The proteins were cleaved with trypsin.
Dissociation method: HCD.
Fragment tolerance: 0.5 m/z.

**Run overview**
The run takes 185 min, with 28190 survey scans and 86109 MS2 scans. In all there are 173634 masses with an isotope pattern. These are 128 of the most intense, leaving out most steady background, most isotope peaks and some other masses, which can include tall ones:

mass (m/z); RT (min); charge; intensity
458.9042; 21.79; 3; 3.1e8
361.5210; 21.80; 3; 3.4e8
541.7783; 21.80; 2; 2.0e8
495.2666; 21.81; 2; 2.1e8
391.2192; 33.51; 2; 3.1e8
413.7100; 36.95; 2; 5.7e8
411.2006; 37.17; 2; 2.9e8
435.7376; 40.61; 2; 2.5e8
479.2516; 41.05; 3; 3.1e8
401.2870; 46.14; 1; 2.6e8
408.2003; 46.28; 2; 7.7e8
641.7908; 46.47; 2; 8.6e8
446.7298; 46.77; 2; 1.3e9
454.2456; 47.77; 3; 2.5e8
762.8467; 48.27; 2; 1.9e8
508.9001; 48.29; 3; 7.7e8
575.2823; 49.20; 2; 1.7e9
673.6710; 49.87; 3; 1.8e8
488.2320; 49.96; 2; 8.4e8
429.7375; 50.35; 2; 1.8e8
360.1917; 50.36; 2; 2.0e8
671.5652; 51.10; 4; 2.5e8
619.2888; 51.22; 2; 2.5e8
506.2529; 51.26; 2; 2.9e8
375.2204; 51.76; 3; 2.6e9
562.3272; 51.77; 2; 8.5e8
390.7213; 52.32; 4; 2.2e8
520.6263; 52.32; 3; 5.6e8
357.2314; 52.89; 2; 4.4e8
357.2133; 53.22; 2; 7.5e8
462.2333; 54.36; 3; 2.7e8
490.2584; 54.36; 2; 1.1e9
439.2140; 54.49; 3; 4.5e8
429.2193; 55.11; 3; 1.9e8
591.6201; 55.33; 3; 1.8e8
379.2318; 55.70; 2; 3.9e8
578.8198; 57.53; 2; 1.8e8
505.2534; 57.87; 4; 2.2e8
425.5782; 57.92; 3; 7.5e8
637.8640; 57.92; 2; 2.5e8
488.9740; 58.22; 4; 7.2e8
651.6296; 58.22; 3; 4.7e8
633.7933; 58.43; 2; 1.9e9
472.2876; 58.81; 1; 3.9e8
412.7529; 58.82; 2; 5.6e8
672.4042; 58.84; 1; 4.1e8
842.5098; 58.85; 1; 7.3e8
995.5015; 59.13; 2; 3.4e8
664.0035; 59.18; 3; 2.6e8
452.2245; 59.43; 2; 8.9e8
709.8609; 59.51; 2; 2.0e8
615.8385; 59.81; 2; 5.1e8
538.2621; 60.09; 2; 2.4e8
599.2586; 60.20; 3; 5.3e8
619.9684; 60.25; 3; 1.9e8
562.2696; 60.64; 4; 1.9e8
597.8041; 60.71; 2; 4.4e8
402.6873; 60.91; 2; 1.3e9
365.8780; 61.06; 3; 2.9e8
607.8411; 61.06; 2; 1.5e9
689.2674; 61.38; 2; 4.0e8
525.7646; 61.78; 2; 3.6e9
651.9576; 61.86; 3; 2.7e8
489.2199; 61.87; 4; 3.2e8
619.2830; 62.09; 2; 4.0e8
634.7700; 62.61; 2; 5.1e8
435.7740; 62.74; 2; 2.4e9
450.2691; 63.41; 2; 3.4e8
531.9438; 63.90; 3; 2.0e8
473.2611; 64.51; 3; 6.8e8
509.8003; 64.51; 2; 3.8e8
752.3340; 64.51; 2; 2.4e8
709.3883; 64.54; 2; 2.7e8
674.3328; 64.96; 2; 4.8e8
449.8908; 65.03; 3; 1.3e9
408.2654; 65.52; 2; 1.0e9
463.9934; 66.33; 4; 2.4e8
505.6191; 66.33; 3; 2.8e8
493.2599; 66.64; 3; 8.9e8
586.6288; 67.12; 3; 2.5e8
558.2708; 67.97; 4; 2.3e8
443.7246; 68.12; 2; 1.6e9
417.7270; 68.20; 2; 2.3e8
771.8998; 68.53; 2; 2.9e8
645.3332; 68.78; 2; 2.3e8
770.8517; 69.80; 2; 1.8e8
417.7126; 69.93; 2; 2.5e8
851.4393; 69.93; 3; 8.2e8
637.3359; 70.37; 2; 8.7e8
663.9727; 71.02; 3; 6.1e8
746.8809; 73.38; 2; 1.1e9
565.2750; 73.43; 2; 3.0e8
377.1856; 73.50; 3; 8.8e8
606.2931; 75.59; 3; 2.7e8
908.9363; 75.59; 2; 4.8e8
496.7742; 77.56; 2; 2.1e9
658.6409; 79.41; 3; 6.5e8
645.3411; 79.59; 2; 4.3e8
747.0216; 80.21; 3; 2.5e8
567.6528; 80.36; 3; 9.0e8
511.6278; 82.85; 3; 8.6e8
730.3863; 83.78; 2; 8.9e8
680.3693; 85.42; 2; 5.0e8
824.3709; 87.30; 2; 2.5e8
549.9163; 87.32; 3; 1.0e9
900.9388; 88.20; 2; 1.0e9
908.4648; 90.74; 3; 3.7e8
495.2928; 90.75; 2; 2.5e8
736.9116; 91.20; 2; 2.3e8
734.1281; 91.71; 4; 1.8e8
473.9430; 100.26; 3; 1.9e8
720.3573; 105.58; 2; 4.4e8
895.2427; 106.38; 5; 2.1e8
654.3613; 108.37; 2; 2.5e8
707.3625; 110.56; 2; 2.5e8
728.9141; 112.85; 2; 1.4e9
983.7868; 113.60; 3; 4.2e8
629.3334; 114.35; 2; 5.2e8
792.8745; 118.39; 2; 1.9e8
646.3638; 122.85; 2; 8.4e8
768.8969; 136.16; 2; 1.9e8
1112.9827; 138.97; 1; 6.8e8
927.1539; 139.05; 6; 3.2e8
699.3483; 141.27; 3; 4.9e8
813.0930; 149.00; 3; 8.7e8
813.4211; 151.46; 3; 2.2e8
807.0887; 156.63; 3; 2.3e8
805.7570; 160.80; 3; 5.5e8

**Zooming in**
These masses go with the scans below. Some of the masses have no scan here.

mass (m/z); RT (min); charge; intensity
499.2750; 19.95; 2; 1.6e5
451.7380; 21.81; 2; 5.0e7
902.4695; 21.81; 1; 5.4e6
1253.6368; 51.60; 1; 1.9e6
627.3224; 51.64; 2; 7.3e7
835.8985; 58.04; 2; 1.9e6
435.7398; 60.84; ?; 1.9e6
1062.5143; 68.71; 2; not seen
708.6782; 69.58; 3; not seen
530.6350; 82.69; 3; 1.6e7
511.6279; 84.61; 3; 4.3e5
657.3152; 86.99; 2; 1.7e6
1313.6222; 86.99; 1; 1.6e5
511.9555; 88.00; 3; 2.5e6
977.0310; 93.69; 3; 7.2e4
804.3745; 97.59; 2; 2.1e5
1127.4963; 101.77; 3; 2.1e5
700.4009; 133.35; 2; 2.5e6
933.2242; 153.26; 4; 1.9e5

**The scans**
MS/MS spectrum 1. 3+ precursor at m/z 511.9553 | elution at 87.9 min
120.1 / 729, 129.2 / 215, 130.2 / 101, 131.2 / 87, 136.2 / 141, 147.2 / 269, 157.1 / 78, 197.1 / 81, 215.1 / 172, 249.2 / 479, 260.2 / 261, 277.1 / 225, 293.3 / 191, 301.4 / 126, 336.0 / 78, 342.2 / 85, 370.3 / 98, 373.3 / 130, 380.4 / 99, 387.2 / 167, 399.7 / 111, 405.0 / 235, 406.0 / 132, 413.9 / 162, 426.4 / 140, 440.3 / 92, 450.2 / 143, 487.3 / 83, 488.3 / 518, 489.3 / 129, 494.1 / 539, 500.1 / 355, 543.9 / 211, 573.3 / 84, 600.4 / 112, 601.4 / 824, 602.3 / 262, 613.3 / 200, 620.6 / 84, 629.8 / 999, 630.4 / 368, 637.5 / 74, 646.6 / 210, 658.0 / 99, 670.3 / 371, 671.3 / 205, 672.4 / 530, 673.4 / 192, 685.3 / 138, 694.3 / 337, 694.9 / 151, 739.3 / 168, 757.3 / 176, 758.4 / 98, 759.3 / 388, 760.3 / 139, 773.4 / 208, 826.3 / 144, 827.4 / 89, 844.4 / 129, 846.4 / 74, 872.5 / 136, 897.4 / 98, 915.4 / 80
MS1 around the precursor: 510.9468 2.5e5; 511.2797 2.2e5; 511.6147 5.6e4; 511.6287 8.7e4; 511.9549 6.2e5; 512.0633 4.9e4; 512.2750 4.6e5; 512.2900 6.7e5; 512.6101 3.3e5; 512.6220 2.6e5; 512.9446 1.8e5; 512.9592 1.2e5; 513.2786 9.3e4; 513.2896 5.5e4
Peak identities: {"y1": 147.2, "y2": 260.2, "y3": 373.3, "y4": 488.3, "y5": 601.4, "y5++": 301.4, "y6": 672.4, "y7": 759.3, "y7++": 380.4, "y8": 846.4, "y12++": 646.6, "b13++": 694.3, "y12-H2O++": 637.5, "b5-H2O": 613.3, "b6-H2O": 670.3, "b7-H2O": 757.3, "b8-H2O": 844.4, "b9-H2O": 915.4, "a2": 215.1, "a4": 440.3, "imm. Y": 136.2, "y4 isotope": 489.3, "y5 isotope": 602.3, "y6 isotope": 673.4, "b7-H2O isotope": 758.4, "y7 isotope": 760.3}
Putative peptide: ELKPYGSSAIN[Deamidated]ILK [secure]

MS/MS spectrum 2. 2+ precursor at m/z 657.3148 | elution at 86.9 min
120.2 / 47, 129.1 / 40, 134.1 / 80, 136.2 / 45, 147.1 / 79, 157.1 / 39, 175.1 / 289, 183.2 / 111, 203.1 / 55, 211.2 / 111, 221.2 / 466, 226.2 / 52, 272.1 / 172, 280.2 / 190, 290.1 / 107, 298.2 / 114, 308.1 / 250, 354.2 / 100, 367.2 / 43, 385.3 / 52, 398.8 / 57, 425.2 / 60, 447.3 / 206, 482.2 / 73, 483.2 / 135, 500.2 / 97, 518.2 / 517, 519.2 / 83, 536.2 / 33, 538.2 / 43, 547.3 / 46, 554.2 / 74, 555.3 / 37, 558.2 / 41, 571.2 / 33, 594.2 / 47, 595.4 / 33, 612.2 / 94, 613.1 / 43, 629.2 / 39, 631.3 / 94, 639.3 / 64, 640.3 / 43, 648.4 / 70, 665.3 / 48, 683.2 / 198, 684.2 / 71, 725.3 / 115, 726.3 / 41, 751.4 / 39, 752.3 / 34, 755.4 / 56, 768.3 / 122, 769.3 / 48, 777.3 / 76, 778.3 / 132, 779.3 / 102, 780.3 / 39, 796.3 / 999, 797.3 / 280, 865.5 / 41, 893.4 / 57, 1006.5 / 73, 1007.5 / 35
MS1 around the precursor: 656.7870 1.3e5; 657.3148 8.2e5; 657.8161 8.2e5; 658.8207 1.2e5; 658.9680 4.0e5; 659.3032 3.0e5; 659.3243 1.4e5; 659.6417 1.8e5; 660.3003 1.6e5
Peak identities: {"y1": 134.1, "y2": 221.2, "y3": 308.1, "y5": 518.2, "y6": 631.3, "b4": 425.2, "b5": 554.2, "b6": 683.2, "b7": 796.3, "b8": 893.4, "b9": 1006.5, "y2-H2O": 203.1, "y3-H2O": 290.1, "y5-H2O": 500.2, "b3-NH3": 280.2, "b5-H2O": 536.2, "b6-H2O": 665.3, "b7-H2O": 778.3, "a8": 865.5, "p-H2O++": 648.4, "y5 isotope": 519.2, "b6 isotope": 684.2, "b7 isotope": 797.3, "b9 isotope": 1007.5}
Putative peptide: APQQEELPLSSD [secure]

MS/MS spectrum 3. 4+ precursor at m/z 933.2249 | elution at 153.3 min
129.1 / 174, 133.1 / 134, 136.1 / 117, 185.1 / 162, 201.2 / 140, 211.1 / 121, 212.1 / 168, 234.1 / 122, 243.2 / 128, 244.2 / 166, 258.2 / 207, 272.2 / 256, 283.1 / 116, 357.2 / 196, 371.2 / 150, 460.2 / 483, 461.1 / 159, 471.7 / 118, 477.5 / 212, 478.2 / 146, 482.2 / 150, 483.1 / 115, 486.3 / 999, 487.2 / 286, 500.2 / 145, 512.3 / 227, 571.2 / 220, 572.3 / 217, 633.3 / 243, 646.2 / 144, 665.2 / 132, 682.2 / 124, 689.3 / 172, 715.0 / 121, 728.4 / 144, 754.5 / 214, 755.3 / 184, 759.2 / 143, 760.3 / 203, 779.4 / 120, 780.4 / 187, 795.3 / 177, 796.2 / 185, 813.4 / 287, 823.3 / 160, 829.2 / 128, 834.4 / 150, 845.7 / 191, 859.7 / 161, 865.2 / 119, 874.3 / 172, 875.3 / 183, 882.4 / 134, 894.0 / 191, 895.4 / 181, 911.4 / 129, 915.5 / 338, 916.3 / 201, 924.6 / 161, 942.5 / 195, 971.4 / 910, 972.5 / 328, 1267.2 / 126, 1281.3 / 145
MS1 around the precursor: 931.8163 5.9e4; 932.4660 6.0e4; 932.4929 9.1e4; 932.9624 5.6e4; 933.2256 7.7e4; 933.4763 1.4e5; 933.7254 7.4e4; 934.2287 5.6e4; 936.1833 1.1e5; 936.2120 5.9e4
Peak identities: {"y2": 234.1, "y4": 460.2, "y6": 689.3, "y7": 760.3, "y8": 874.3, "y9": 971.4, "y9++": 486.3, "y16++": 915.5, "b2": 258.2, "b3": 371.2, "b4": 500.2, "b5": 571.2, "b7": 813.4, "b8": 942.5, "b8++": 471.7, "b13++": 780.4, "b21++": 1267.2, "imm. Y": 136.1, "y4 isotope": 461.1, "y9 isotope": 972.5}
Putative peptide: EKIEAELQ[Deamidated]DIC[Carbamidomethyl]NDVLELLDKYLIPNATQPESK [favoured] or EKIEAELQDIC[Carbamidomethyl]N[Deamidated]DVLELLDKYLIPNATQPESK [outside chance]
The site of the modification is ambiguous.

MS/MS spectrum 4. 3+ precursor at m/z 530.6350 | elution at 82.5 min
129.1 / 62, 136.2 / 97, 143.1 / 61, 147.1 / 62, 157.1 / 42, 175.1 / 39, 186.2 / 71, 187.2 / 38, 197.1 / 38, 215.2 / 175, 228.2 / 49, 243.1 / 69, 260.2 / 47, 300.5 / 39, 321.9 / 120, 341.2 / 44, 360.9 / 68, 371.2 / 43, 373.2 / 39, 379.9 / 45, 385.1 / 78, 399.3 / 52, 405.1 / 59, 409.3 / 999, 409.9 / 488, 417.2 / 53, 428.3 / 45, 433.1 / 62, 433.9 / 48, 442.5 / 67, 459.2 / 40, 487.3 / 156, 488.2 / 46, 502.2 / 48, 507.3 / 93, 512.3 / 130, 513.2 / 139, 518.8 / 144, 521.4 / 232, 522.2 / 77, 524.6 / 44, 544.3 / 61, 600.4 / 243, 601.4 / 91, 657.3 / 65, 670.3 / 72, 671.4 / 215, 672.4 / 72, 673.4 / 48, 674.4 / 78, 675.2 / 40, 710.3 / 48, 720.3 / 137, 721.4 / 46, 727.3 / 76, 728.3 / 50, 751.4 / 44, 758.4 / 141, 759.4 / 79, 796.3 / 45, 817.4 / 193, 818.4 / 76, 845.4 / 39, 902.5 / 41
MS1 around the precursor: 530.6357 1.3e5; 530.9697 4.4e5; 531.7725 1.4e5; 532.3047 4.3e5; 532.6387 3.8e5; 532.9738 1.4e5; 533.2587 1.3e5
Against scan 1, this peptide measures about 56.04 Da heavier. The peaks in common include scan 1's y1 and y2. Shifted by that mass, divided by the ion's charge: that scan's y8 to 902.5 (y9 here), y12++ to 674.4.
Peak identities: {"y1": 147.1, "y2": 260.2, "y4": 487.3, "y5": 600.4, "y6": 671.4, "y7": 758.4, "y7++": 379.9, "y8": 845.4, "y9": 902.5, "y12++": 674.4, "b3": 428.3, "b4-H2O": 507.3, "b5-H2O": 670.3, "b6-H2O": 727.3, "imm. Y": 136.2, "y4 isotope": 488.2, "y5 isotope": 601.4, "y6 isotope": 672.4, "y7 isotope": 759.4}
Putative peptide: ELK[Carbamidomethyl]PYGSSAINILK [uncertain] or [Carbamidomethyl]-ELKPYGSSAINILK [outside chance]
The site of the modification is ambiguous.

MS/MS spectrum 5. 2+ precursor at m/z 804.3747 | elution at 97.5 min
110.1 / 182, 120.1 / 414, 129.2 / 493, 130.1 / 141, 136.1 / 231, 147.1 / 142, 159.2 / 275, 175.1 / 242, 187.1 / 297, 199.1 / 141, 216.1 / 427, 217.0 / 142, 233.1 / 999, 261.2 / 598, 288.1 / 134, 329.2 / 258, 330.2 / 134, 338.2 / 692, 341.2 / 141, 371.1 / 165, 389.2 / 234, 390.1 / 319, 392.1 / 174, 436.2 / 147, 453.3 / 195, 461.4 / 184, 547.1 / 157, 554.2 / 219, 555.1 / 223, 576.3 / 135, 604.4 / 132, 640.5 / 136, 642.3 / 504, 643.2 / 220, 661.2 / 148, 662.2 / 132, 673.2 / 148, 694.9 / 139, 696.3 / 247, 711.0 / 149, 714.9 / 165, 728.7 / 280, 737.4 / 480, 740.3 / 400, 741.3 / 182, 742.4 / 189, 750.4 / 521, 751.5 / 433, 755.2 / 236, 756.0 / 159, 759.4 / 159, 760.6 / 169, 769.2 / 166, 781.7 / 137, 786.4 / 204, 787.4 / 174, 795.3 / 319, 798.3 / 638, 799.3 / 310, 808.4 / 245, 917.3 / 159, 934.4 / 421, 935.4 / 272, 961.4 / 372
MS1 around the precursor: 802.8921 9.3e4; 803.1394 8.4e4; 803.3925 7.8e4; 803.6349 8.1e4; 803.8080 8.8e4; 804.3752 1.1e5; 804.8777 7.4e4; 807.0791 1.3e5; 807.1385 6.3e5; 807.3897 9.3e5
Peak identities: {"y1": 147.1, "y3": 392.1, "y4": 555.1, "y5": 642.3, "y6": 741.3, "y7": 798.3, "y8": 961.4, "b2": 261.2, "b3": 390.1, "b5": 576.3, "a2": 233.1, "p-H2O++": 795.3, "imm. Y": 136.1, "y5 isotope": 643.2, "y7 isotope": 799.3}
Putative peptide: FLEADAYGVSYNMK [secure]

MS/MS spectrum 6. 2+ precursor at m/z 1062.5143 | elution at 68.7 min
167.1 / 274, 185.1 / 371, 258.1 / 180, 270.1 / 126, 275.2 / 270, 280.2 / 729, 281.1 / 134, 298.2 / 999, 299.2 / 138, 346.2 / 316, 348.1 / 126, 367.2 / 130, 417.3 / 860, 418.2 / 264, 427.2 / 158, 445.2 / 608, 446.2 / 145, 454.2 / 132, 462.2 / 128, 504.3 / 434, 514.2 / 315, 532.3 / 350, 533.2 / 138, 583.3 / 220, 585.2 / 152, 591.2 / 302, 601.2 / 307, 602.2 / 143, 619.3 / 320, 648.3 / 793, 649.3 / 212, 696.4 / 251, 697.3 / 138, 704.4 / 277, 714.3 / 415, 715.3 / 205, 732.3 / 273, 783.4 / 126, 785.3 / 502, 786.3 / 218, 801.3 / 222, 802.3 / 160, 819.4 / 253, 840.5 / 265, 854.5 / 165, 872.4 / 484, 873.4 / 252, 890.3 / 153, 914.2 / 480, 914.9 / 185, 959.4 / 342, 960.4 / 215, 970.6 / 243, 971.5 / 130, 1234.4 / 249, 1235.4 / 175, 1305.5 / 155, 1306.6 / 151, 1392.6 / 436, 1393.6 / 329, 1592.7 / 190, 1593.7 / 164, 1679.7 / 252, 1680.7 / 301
Peak identities: {"y2": 275.2, "y3": 346.2, "y4": 417.3, "y5": 504.3, "y6": 591.2, "y7": 648.3, "y8": 785.3, "y9": 872.4, "y10": 959.4, "y13": 1234.4, "y14": 1305.5, "y15": 1392.6, "y17": 1592.7, "y18": 1679.7, "y18++": 840.5, "y19++": 914.2, "y20++": 970.6, "b2": 185.1, "b3": 298.2, "b4": 445.2, "b5": 532.3, "b6": 619.3, "b7": 732.3, "b8": 819.4, "b9": 890.3, "y2-NH3": 258.1, "b2-H2O": 167.1, "b3-H2O": 280.2, "b4-H2O": 427.2, "b5-H2O": 514.2, "b6-H2O": 601.2, "b7-H2O": 714.3, "b8-H2O": 801.3, "a3": 270.1, "a7": 704.4, "b18++ or y9-H2O": 854.5, "y4 isotope": 418.2, "b4 isotope": 446.2, "b5 isotope": 533.2, "b6-H2O isotope": 602.2, "y7 isotope": 649.3, "b7-H2O isotope": 715.3, "y8 isotope": 786.3, "y9 isotope": 873.4, "y10 isotope": 960.4, "y13 isotope": 1235.4, "y14 isotope": 1306.6, "y15 isotope": 1393.6, "y17 isotope": 1593.7, "y18 isotope": 1680.7}
Putative peptide: PSLFSSLSASSTSSHGSSAAQK [secure]

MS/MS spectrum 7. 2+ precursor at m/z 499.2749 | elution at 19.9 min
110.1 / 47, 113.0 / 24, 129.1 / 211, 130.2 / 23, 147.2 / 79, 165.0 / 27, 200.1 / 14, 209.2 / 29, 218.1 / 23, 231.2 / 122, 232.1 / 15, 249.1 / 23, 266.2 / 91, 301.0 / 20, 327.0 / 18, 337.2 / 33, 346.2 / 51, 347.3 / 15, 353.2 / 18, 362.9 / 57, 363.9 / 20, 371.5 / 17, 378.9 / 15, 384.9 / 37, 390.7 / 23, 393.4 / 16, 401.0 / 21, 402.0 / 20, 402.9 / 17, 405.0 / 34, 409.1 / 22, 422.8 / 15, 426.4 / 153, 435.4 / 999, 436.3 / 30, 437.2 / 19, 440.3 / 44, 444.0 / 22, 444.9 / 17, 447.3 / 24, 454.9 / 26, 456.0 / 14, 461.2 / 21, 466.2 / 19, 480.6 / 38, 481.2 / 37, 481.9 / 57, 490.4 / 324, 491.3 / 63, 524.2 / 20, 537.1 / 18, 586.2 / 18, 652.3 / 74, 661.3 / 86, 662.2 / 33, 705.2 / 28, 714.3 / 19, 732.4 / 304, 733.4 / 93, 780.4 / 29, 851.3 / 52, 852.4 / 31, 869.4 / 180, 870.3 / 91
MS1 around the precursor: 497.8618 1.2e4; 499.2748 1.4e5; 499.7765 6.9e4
Peak identities: {"y1": 147.2, "y2": 218.1, "y3": 346.2, "y4": 461.2, "y4++": 231.2, "y6": 661.3, "y7": 732.4, "y8": 869.4, "y8++": 435.4, "b2": 266.2, "b3": 337.2, "b6": 652.3, "b7": 780.4, "y1-H2O": 129.1, "b2-NH3": 249.1, "b8++ or y8-H2O++": 426.4, "p-H2O++": 490.4, "imm. H": 110.1, "y6 isotope": 662.2, "y7 isotope": 733.4, "y8 isotope": 870.3}
Putative peptide: KHAAEDKAK [secure]

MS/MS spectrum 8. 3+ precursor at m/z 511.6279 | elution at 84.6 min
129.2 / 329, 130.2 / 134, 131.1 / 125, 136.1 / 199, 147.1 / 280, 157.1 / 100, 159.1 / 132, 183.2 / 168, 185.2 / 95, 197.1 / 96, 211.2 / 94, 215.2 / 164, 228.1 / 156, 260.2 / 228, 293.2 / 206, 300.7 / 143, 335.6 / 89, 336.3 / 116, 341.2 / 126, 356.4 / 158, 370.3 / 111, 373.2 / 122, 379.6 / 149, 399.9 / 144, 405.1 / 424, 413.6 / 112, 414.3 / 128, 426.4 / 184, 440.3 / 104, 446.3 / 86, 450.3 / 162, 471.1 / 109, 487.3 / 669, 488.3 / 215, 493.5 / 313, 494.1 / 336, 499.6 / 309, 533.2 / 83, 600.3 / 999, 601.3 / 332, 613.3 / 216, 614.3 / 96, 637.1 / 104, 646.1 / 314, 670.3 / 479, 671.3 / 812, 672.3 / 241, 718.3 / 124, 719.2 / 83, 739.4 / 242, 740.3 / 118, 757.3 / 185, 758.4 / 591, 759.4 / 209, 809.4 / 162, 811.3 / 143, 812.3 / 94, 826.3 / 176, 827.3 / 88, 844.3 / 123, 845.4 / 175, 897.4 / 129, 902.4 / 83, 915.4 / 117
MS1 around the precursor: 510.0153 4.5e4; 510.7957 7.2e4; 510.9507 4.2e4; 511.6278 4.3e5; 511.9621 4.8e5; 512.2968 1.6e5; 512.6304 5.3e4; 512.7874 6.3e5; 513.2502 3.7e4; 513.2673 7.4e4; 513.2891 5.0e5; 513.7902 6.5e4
Against scan 1, the neutral mass is about 0.98 Da lighter. The peaks in common include that scan's y1, y2, y3 and y12++.
Peak identities: {"y1": 147.1, "y2": 260.2, "y3": 373.2, "y4": 487.3, "y5": 600.3, "y6": 671.3, "y7": 758.4, "y8": 845.4, "y9": 902.4, "y10++": 533.2, "y12++": 646.1, "b4-H2O": 450.3, "b5-H2O": 613.3, "b6-H2O": 670.3, "a2": 215.2, "imm. Y": 136.1, "y4 isotope": 488.3, "y5 isotope": 601.3, "b5-H2O isotope": 614.3, "y6 isotope": 672.3, "y7 isotope": 759.4}
Putative peptide: ELKPYGSSAINILK [secure]

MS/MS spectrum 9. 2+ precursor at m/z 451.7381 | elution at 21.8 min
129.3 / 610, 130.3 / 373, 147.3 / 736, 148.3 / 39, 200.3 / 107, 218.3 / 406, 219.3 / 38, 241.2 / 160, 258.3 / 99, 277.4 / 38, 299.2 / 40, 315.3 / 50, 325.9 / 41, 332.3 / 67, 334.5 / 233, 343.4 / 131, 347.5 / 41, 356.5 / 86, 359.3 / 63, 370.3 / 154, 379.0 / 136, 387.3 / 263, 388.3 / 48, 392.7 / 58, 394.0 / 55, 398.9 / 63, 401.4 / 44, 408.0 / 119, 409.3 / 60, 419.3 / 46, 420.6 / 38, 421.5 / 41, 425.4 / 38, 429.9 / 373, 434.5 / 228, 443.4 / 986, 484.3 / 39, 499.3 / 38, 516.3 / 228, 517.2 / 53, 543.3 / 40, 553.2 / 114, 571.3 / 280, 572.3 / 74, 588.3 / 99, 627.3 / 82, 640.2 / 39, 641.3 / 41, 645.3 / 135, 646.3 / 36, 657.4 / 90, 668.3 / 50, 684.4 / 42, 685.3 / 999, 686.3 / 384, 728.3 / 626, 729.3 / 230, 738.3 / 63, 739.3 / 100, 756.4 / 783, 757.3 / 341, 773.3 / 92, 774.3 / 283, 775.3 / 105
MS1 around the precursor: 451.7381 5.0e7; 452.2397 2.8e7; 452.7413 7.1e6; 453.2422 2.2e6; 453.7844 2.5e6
Peak identities: {"y1": 147.3, "y2": 218.3, "y3": 332.3, "y4": 419.3, "y5": 516.3, "y6": 645.3, "b2": 258.3, "b3": 387.3, "b4": 484.3, "b5": 571.3, "b6": 685.3, "b6++": 343.4, "b7": 756.4, "y5-NH3": 499.3, "b2-NH3": 241.2, "b3-NH3": 370.3, "b5-H2O": 553.2, "b6-NH3": 668.3, "b7-H2O": 738.3, "b7-NH3": 739.3, "a3": 359.3, "a5": 543.3, "a6": 657.4, "b3 isotope": 388.3, "y5 isotope": 517.2, "b5 isotope": 572.3, "y6 isotope": 646.3, "b6 isotope": 686.3, "b7 isotope": 757.3}
Putative peptide: TREPSNAK [secure]

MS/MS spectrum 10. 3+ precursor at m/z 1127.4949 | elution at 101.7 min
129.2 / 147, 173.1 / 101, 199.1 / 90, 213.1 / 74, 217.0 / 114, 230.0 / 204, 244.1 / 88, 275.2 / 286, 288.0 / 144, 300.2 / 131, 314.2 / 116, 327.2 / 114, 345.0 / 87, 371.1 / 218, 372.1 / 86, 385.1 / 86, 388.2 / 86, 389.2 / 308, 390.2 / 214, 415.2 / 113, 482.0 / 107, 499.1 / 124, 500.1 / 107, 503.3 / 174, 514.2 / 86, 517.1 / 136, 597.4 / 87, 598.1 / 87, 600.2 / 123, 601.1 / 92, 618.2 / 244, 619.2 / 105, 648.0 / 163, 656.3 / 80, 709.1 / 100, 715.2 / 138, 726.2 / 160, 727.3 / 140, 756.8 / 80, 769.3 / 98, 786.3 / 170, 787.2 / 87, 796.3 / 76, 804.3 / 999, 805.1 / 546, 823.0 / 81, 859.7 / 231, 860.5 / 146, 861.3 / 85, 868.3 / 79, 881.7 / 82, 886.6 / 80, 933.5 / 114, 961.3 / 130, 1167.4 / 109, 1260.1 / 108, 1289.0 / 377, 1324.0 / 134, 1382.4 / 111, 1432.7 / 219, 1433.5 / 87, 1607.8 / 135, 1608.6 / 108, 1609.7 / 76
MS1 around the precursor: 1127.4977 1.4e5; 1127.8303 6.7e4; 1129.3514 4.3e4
Peak identities: {"y2": 275.2, "y4": 503.3, "y7": 933.5, "y9++": 597.4, "y10++": 648.0, "y13": 1607.8, "y14++": 868.3, "y16++": 961.3, "y20++": 1167.4, "y22++": 1260.1, "y24++": 1324.0, "b2": 173.1, "b3": 288.0, "b4": 389.2, "b5": 517.1, "b9": 861.3, "b17++": 823.0, "b18++": 886.6, "b4-H2O": 371.1, "b5-H2O": 499.1, "b7-H2O": 715.2, "b6-H2O or y5-H2O": 600.2, "b6 or y5": 618.2, "b8-H2O or y6-H2O": 786.3, "y6 or b8": 804.3, "y23++ or b25++": 1289.0, "y13 isotope": 1608.6}
Putative peptide: DGDTQTDAGGEPDSLGQQPTDTPYEWDLDKK with an M+1 precursor [probable]

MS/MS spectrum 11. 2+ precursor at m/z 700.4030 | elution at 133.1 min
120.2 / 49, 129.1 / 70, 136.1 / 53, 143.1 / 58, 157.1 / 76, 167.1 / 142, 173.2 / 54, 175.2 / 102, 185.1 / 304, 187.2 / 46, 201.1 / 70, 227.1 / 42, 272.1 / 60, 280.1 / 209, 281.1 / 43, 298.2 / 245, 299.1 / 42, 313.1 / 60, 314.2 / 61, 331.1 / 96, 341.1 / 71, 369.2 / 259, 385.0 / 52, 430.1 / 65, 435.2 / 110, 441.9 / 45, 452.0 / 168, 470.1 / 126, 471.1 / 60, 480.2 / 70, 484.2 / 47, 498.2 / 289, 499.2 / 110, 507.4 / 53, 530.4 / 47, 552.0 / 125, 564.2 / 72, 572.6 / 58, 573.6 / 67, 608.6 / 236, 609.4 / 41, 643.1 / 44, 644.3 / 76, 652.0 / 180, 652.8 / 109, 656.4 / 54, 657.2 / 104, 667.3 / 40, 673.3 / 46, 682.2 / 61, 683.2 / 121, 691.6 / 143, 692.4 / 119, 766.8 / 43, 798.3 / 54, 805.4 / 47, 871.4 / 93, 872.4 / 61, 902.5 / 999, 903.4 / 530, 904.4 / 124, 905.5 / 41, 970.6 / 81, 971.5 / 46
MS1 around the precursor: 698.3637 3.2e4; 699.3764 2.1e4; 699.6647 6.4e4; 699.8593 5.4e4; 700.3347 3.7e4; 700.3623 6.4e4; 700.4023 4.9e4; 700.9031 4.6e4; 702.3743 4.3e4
Peak identities: {"y1": 175.2, "y3": 435.2, "y4": 564.2, "y5": 692.4, "y6": 805.4, "y7": 902.5, "y7++": 452.0, "y9++": 552.0, "y10++": 608.6, "y11++": 652.0, "b2": 185.1, "b3": 298.2, "b4": 369.2, "b5": 498.2, "b2-H2O": 167.1, "b3-H2O": 280.1, "b5-H2O": 480.2, "a4": 341.1, "p-H2O++": 691.6, "imm. F": 120.2, "b5 isotope": 499.2, "y7 isotope": 903.4}
Putative peptide: PSLAEPLKELFR [secure]

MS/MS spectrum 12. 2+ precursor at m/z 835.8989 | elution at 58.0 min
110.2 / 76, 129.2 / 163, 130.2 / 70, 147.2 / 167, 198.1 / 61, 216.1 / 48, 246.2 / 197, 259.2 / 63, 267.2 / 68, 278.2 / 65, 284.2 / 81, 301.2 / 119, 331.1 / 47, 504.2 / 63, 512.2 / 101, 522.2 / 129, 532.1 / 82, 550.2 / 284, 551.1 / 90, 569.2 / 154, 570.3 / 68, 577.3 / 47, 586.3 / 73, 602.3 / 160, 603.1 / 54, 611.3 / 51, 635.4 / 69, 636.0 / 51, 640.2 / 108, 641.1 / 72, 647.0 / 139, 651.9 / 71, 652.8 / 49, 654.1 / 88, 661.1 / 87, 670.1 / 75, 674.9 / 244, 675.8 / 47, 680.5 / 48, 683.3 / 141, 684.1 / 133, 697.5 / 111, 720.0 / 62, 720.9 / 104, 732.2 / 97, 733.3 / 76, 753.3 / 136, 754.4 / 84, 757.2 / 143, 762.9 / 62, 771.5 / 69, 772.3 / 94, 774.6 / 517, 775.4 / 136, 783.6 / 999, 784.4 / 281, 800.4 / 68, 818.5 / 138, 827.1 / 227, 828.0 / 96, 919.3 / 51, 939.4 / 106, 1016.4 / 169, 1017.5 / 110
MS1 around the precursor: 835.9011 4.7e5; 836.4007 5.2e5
Peak identities: {"y1": 147.2, "y2": 278.2, "y4": 512.2, "y5": 569.2, "y6": 640.2, "y7": 753.3, "y8": 939.4, "y11++": 635.4, "y15++": 800.4, "b3": 216.1, "b8": 732.2, "b14++": 697.5, "b3-H2O": 198.1, "a4": 259.2, "p-H2O++": 827.1, "imm. H": 110.2, "y5 isotope": 570.3, "y7 isotope": 754.4}
Putative peptide: ASGADSKDWLAGPHMK [secure]

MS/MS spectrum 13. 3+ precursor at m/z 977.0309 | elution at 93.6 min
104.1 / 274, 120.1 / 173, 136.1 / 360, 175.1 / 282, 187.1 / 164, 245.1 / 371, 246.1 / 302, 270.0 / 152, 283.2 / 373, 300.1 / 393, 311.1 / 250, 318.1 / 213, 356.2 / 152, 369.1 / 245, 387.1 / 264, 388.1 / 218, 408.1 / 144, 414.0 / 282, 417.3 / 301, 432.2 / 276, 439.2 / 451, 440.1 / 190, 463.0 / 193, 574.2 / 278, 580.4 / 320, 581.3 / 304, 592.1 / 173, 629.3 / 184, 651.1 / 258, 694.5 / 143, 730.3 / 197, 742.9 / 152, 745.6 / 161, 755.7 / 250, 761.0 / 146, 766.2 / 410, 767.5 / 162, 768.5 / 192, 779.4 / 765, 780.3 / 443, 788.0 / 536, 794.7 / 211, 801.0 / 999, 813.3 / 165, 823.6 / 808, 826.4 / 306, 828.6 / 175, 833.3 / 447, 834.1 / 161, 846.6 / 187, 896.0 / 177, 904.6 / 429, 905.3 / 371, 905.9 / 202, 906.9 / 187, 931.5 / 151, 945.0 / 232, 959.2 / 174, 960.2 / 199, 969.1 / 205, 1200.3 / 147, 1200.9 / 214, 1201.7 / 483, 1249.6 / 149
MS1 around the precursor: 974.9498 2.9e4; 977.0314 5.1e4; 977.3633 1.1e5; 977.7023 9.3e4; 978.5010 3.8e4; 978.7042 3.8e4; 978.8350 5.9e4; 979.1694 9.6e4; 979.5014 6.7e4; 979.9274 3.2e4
Peak identities: none made
Putative peptide: no confident match

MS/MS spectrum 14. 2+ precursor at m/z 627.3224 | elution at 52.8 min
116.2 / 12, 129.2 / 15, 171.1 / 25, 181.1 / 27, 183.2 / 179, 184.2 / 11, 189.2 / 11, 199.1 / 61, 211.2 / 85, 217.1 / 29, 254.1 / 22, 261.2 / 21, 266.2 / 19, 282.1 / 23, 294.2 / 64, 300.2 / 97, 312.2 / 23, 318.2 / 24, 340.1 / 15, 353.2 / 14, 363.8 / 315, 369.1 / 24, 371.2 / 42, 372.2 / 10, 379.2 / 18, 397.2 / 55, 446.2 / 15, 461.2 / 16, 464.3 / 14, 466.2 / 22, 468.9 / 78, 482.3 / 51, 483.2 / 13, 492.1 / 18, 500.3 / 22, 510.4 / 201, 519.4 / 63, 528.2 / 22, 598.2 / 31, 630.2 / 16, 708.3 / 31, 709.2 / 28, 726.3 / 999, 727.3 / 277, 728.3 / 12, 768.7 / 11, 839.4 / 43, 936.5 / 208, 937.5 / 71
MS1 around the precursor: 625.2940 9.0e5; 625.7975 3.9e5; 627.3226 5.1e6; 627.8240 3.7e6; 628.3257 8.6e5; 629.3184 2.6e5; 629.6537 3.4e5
Peak identities: {"y2": 261.2, "y4": 461.2, "y7": 726.3, "y7++": 363.8, "y8": 839.4, "y9": 936.5, "y9++": 468.9, "y10++": 519.4, "b2": 217.1, "b3": 318.2, "b5": 528.2, "y7-H2O": 708.3, "b2-H2O": 199.1, "b3-H2O": 300.2, "b4-H2O": 397.2, "a5": 500.3, "y10-H2O++ or b5-H2O": 510.4, "y7 isotope": 727.3, "y9 isotope": 937.5}
Putative peptide: ESTPIPPAAENK [secure]

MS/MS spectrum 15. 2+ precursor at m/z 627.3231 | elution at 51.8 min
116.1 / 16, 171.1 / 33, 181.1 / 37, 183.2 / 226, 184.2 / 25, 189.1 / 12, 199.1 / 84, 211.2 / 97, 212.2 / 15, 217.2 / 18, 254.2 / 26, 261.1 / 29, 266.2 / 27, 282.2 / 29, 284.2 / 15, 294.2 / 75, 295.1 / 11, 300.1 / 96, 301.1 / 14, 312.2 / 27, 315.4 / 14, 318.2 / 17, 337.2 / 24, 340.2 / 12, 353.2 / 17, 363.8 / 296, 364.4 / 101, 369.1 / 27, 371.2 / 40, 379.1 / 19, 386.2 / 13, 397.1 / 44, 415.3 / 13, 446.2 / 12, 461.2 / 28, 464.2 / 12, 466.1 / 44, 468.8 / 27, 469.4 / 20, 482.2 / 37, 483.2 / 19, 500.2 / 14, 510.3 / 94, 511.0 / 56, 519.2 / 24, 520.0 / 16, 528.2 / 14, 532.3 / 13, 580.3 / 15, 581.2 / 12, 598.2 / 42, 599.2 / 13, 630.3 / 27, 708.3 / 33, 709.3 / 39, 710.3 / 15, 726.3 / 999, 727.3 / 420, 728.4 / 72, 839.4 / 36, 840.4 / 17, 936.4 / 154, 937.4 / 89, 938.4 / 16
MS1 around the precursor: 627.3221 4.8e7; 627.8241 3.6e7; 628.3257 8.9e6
The same precursor as scan 14. Recurring here: that scan's y2, y4, y7, y7++, y8, y9, y9++ and y10++.
Peak identities: {"y2": 261.1, "y4": 461.2, "y7": 726.3, "y7++": 363.8, "y8": 839.4, "y9": 936.4, "y9++": 468.8, "y10++": 519.2, "y7-H2O": 708.3, "y7-NH3": 709.3, "b2-H2O": 199.1, "b3-H2O": 300.1, "b4-H2O": 397.1, "b5-H2O": 510.3, "y7-NH3 isotope": 710.3, "y7 isotope": 727.3, "y8 isotope": 840.4, "y9 isotope": 937.4}
Putative peptide: ESTPIPPAAENK [secure]

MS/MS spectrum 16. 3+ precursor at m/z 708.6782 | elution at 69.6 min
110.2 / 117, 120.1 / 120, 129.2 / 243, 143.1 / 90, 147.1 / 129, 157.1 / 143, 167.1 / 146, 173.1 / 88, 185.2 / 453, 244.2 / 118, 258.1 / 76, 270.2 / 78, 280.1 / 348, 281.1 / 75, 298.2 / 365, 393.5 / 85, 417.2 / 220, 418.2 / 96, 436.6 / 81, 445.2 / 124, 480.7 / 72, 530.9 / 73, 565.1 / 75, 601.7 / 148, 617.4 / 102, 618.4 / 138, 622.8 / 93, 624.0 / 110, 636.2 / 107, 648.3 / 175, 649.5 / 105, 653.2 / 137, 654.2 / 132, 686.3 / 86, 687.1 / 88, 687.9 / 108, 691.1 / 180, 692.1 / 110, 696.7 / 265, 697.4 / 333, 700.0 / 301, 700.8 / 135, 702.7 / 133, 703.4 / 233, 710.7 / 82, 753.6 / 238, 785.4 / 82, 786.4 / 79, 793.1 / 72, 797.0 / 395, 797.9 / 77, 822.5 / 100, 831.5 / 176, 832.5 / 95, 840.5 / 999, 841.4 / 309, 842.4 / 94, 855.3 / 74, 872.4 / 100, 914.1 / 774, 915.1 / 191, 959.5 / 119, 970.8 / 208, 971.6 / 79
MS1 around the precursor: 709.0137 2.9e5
The same neutral mass as scan 6, in a different charge state. Recurring here: that scan's y4, y7, y8, y9, y10, y18++, y19++ and y20++.
Peak identities: {"y1": 147.1, "y4": 417.2, "y7": 648.3, "y8": 785.4, "y9": 872.4, "y10": 959.5, "y11++": 530.9, "y14++": 653.2, "y15++": 696.7, "y16++": 753.6, "y17++": 797.0, "y18++": 840.5, "y19++": 914.1, "y20++": 970.8, "b2": 185.2, "b3": 298.2, "b4": 445.2, "y1-H2O": 129.2, "y2-NH3": 258.1, "y9-NH3": 855.3, "b2-H2O": 167.1, "b3-H2O": 280.1, "a2": 157.1, "a3": 270.2, "imm. H": 110.2, "imm. F": 120.1}
Putative peptide: PSLFSSLSASSTSSHGSSAAQK [secure]

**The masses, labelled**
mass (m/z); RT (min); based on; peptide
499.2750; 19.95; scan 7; KHAAEDKAK
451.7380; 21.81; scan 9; TREPSNAK
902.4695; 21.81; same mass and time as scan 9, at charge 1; TREPSNAK
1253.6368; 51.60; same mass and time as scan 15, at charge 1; ESTPIPPAAENK
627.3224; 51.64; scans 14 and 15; ESTPIPPAAENK
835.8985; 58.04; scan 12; ASGADSKDWLAGPHMK
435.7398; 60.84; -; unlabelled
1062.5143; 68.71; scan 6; PSLFSSLSASSTSSHGSSAAQK
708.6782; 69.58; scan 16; PSLFSSLSASSTSSHGSSAAQK
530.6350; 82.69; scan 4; ELK[Carbamidomethyl]PYGSSAINILK (uncertain)
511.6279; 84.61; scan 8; ELKPYGSSAINILK
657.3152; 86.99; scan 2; APQQEELPLSSD
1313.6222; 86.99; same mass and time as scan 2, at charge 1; APQQEELPLSSD
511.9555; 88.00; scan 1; ELKPYGSSAIN[Deamidated]ILK
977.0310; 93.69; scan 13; unlabelled
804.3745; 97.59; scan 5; FLEADAYGVSYNMK
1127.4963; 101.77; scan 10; DGDTQTDAGGEPDSLGQQPTDTPYEWDLDKK with an M+1 precursor
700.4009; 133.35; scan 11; PSLAEPLKELFR
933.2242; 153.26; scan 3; EKIEAELQ[Deamidated]DIC[Carbamidomethyl]NDVLELLDKYLIPNATQPESK (site uncertain)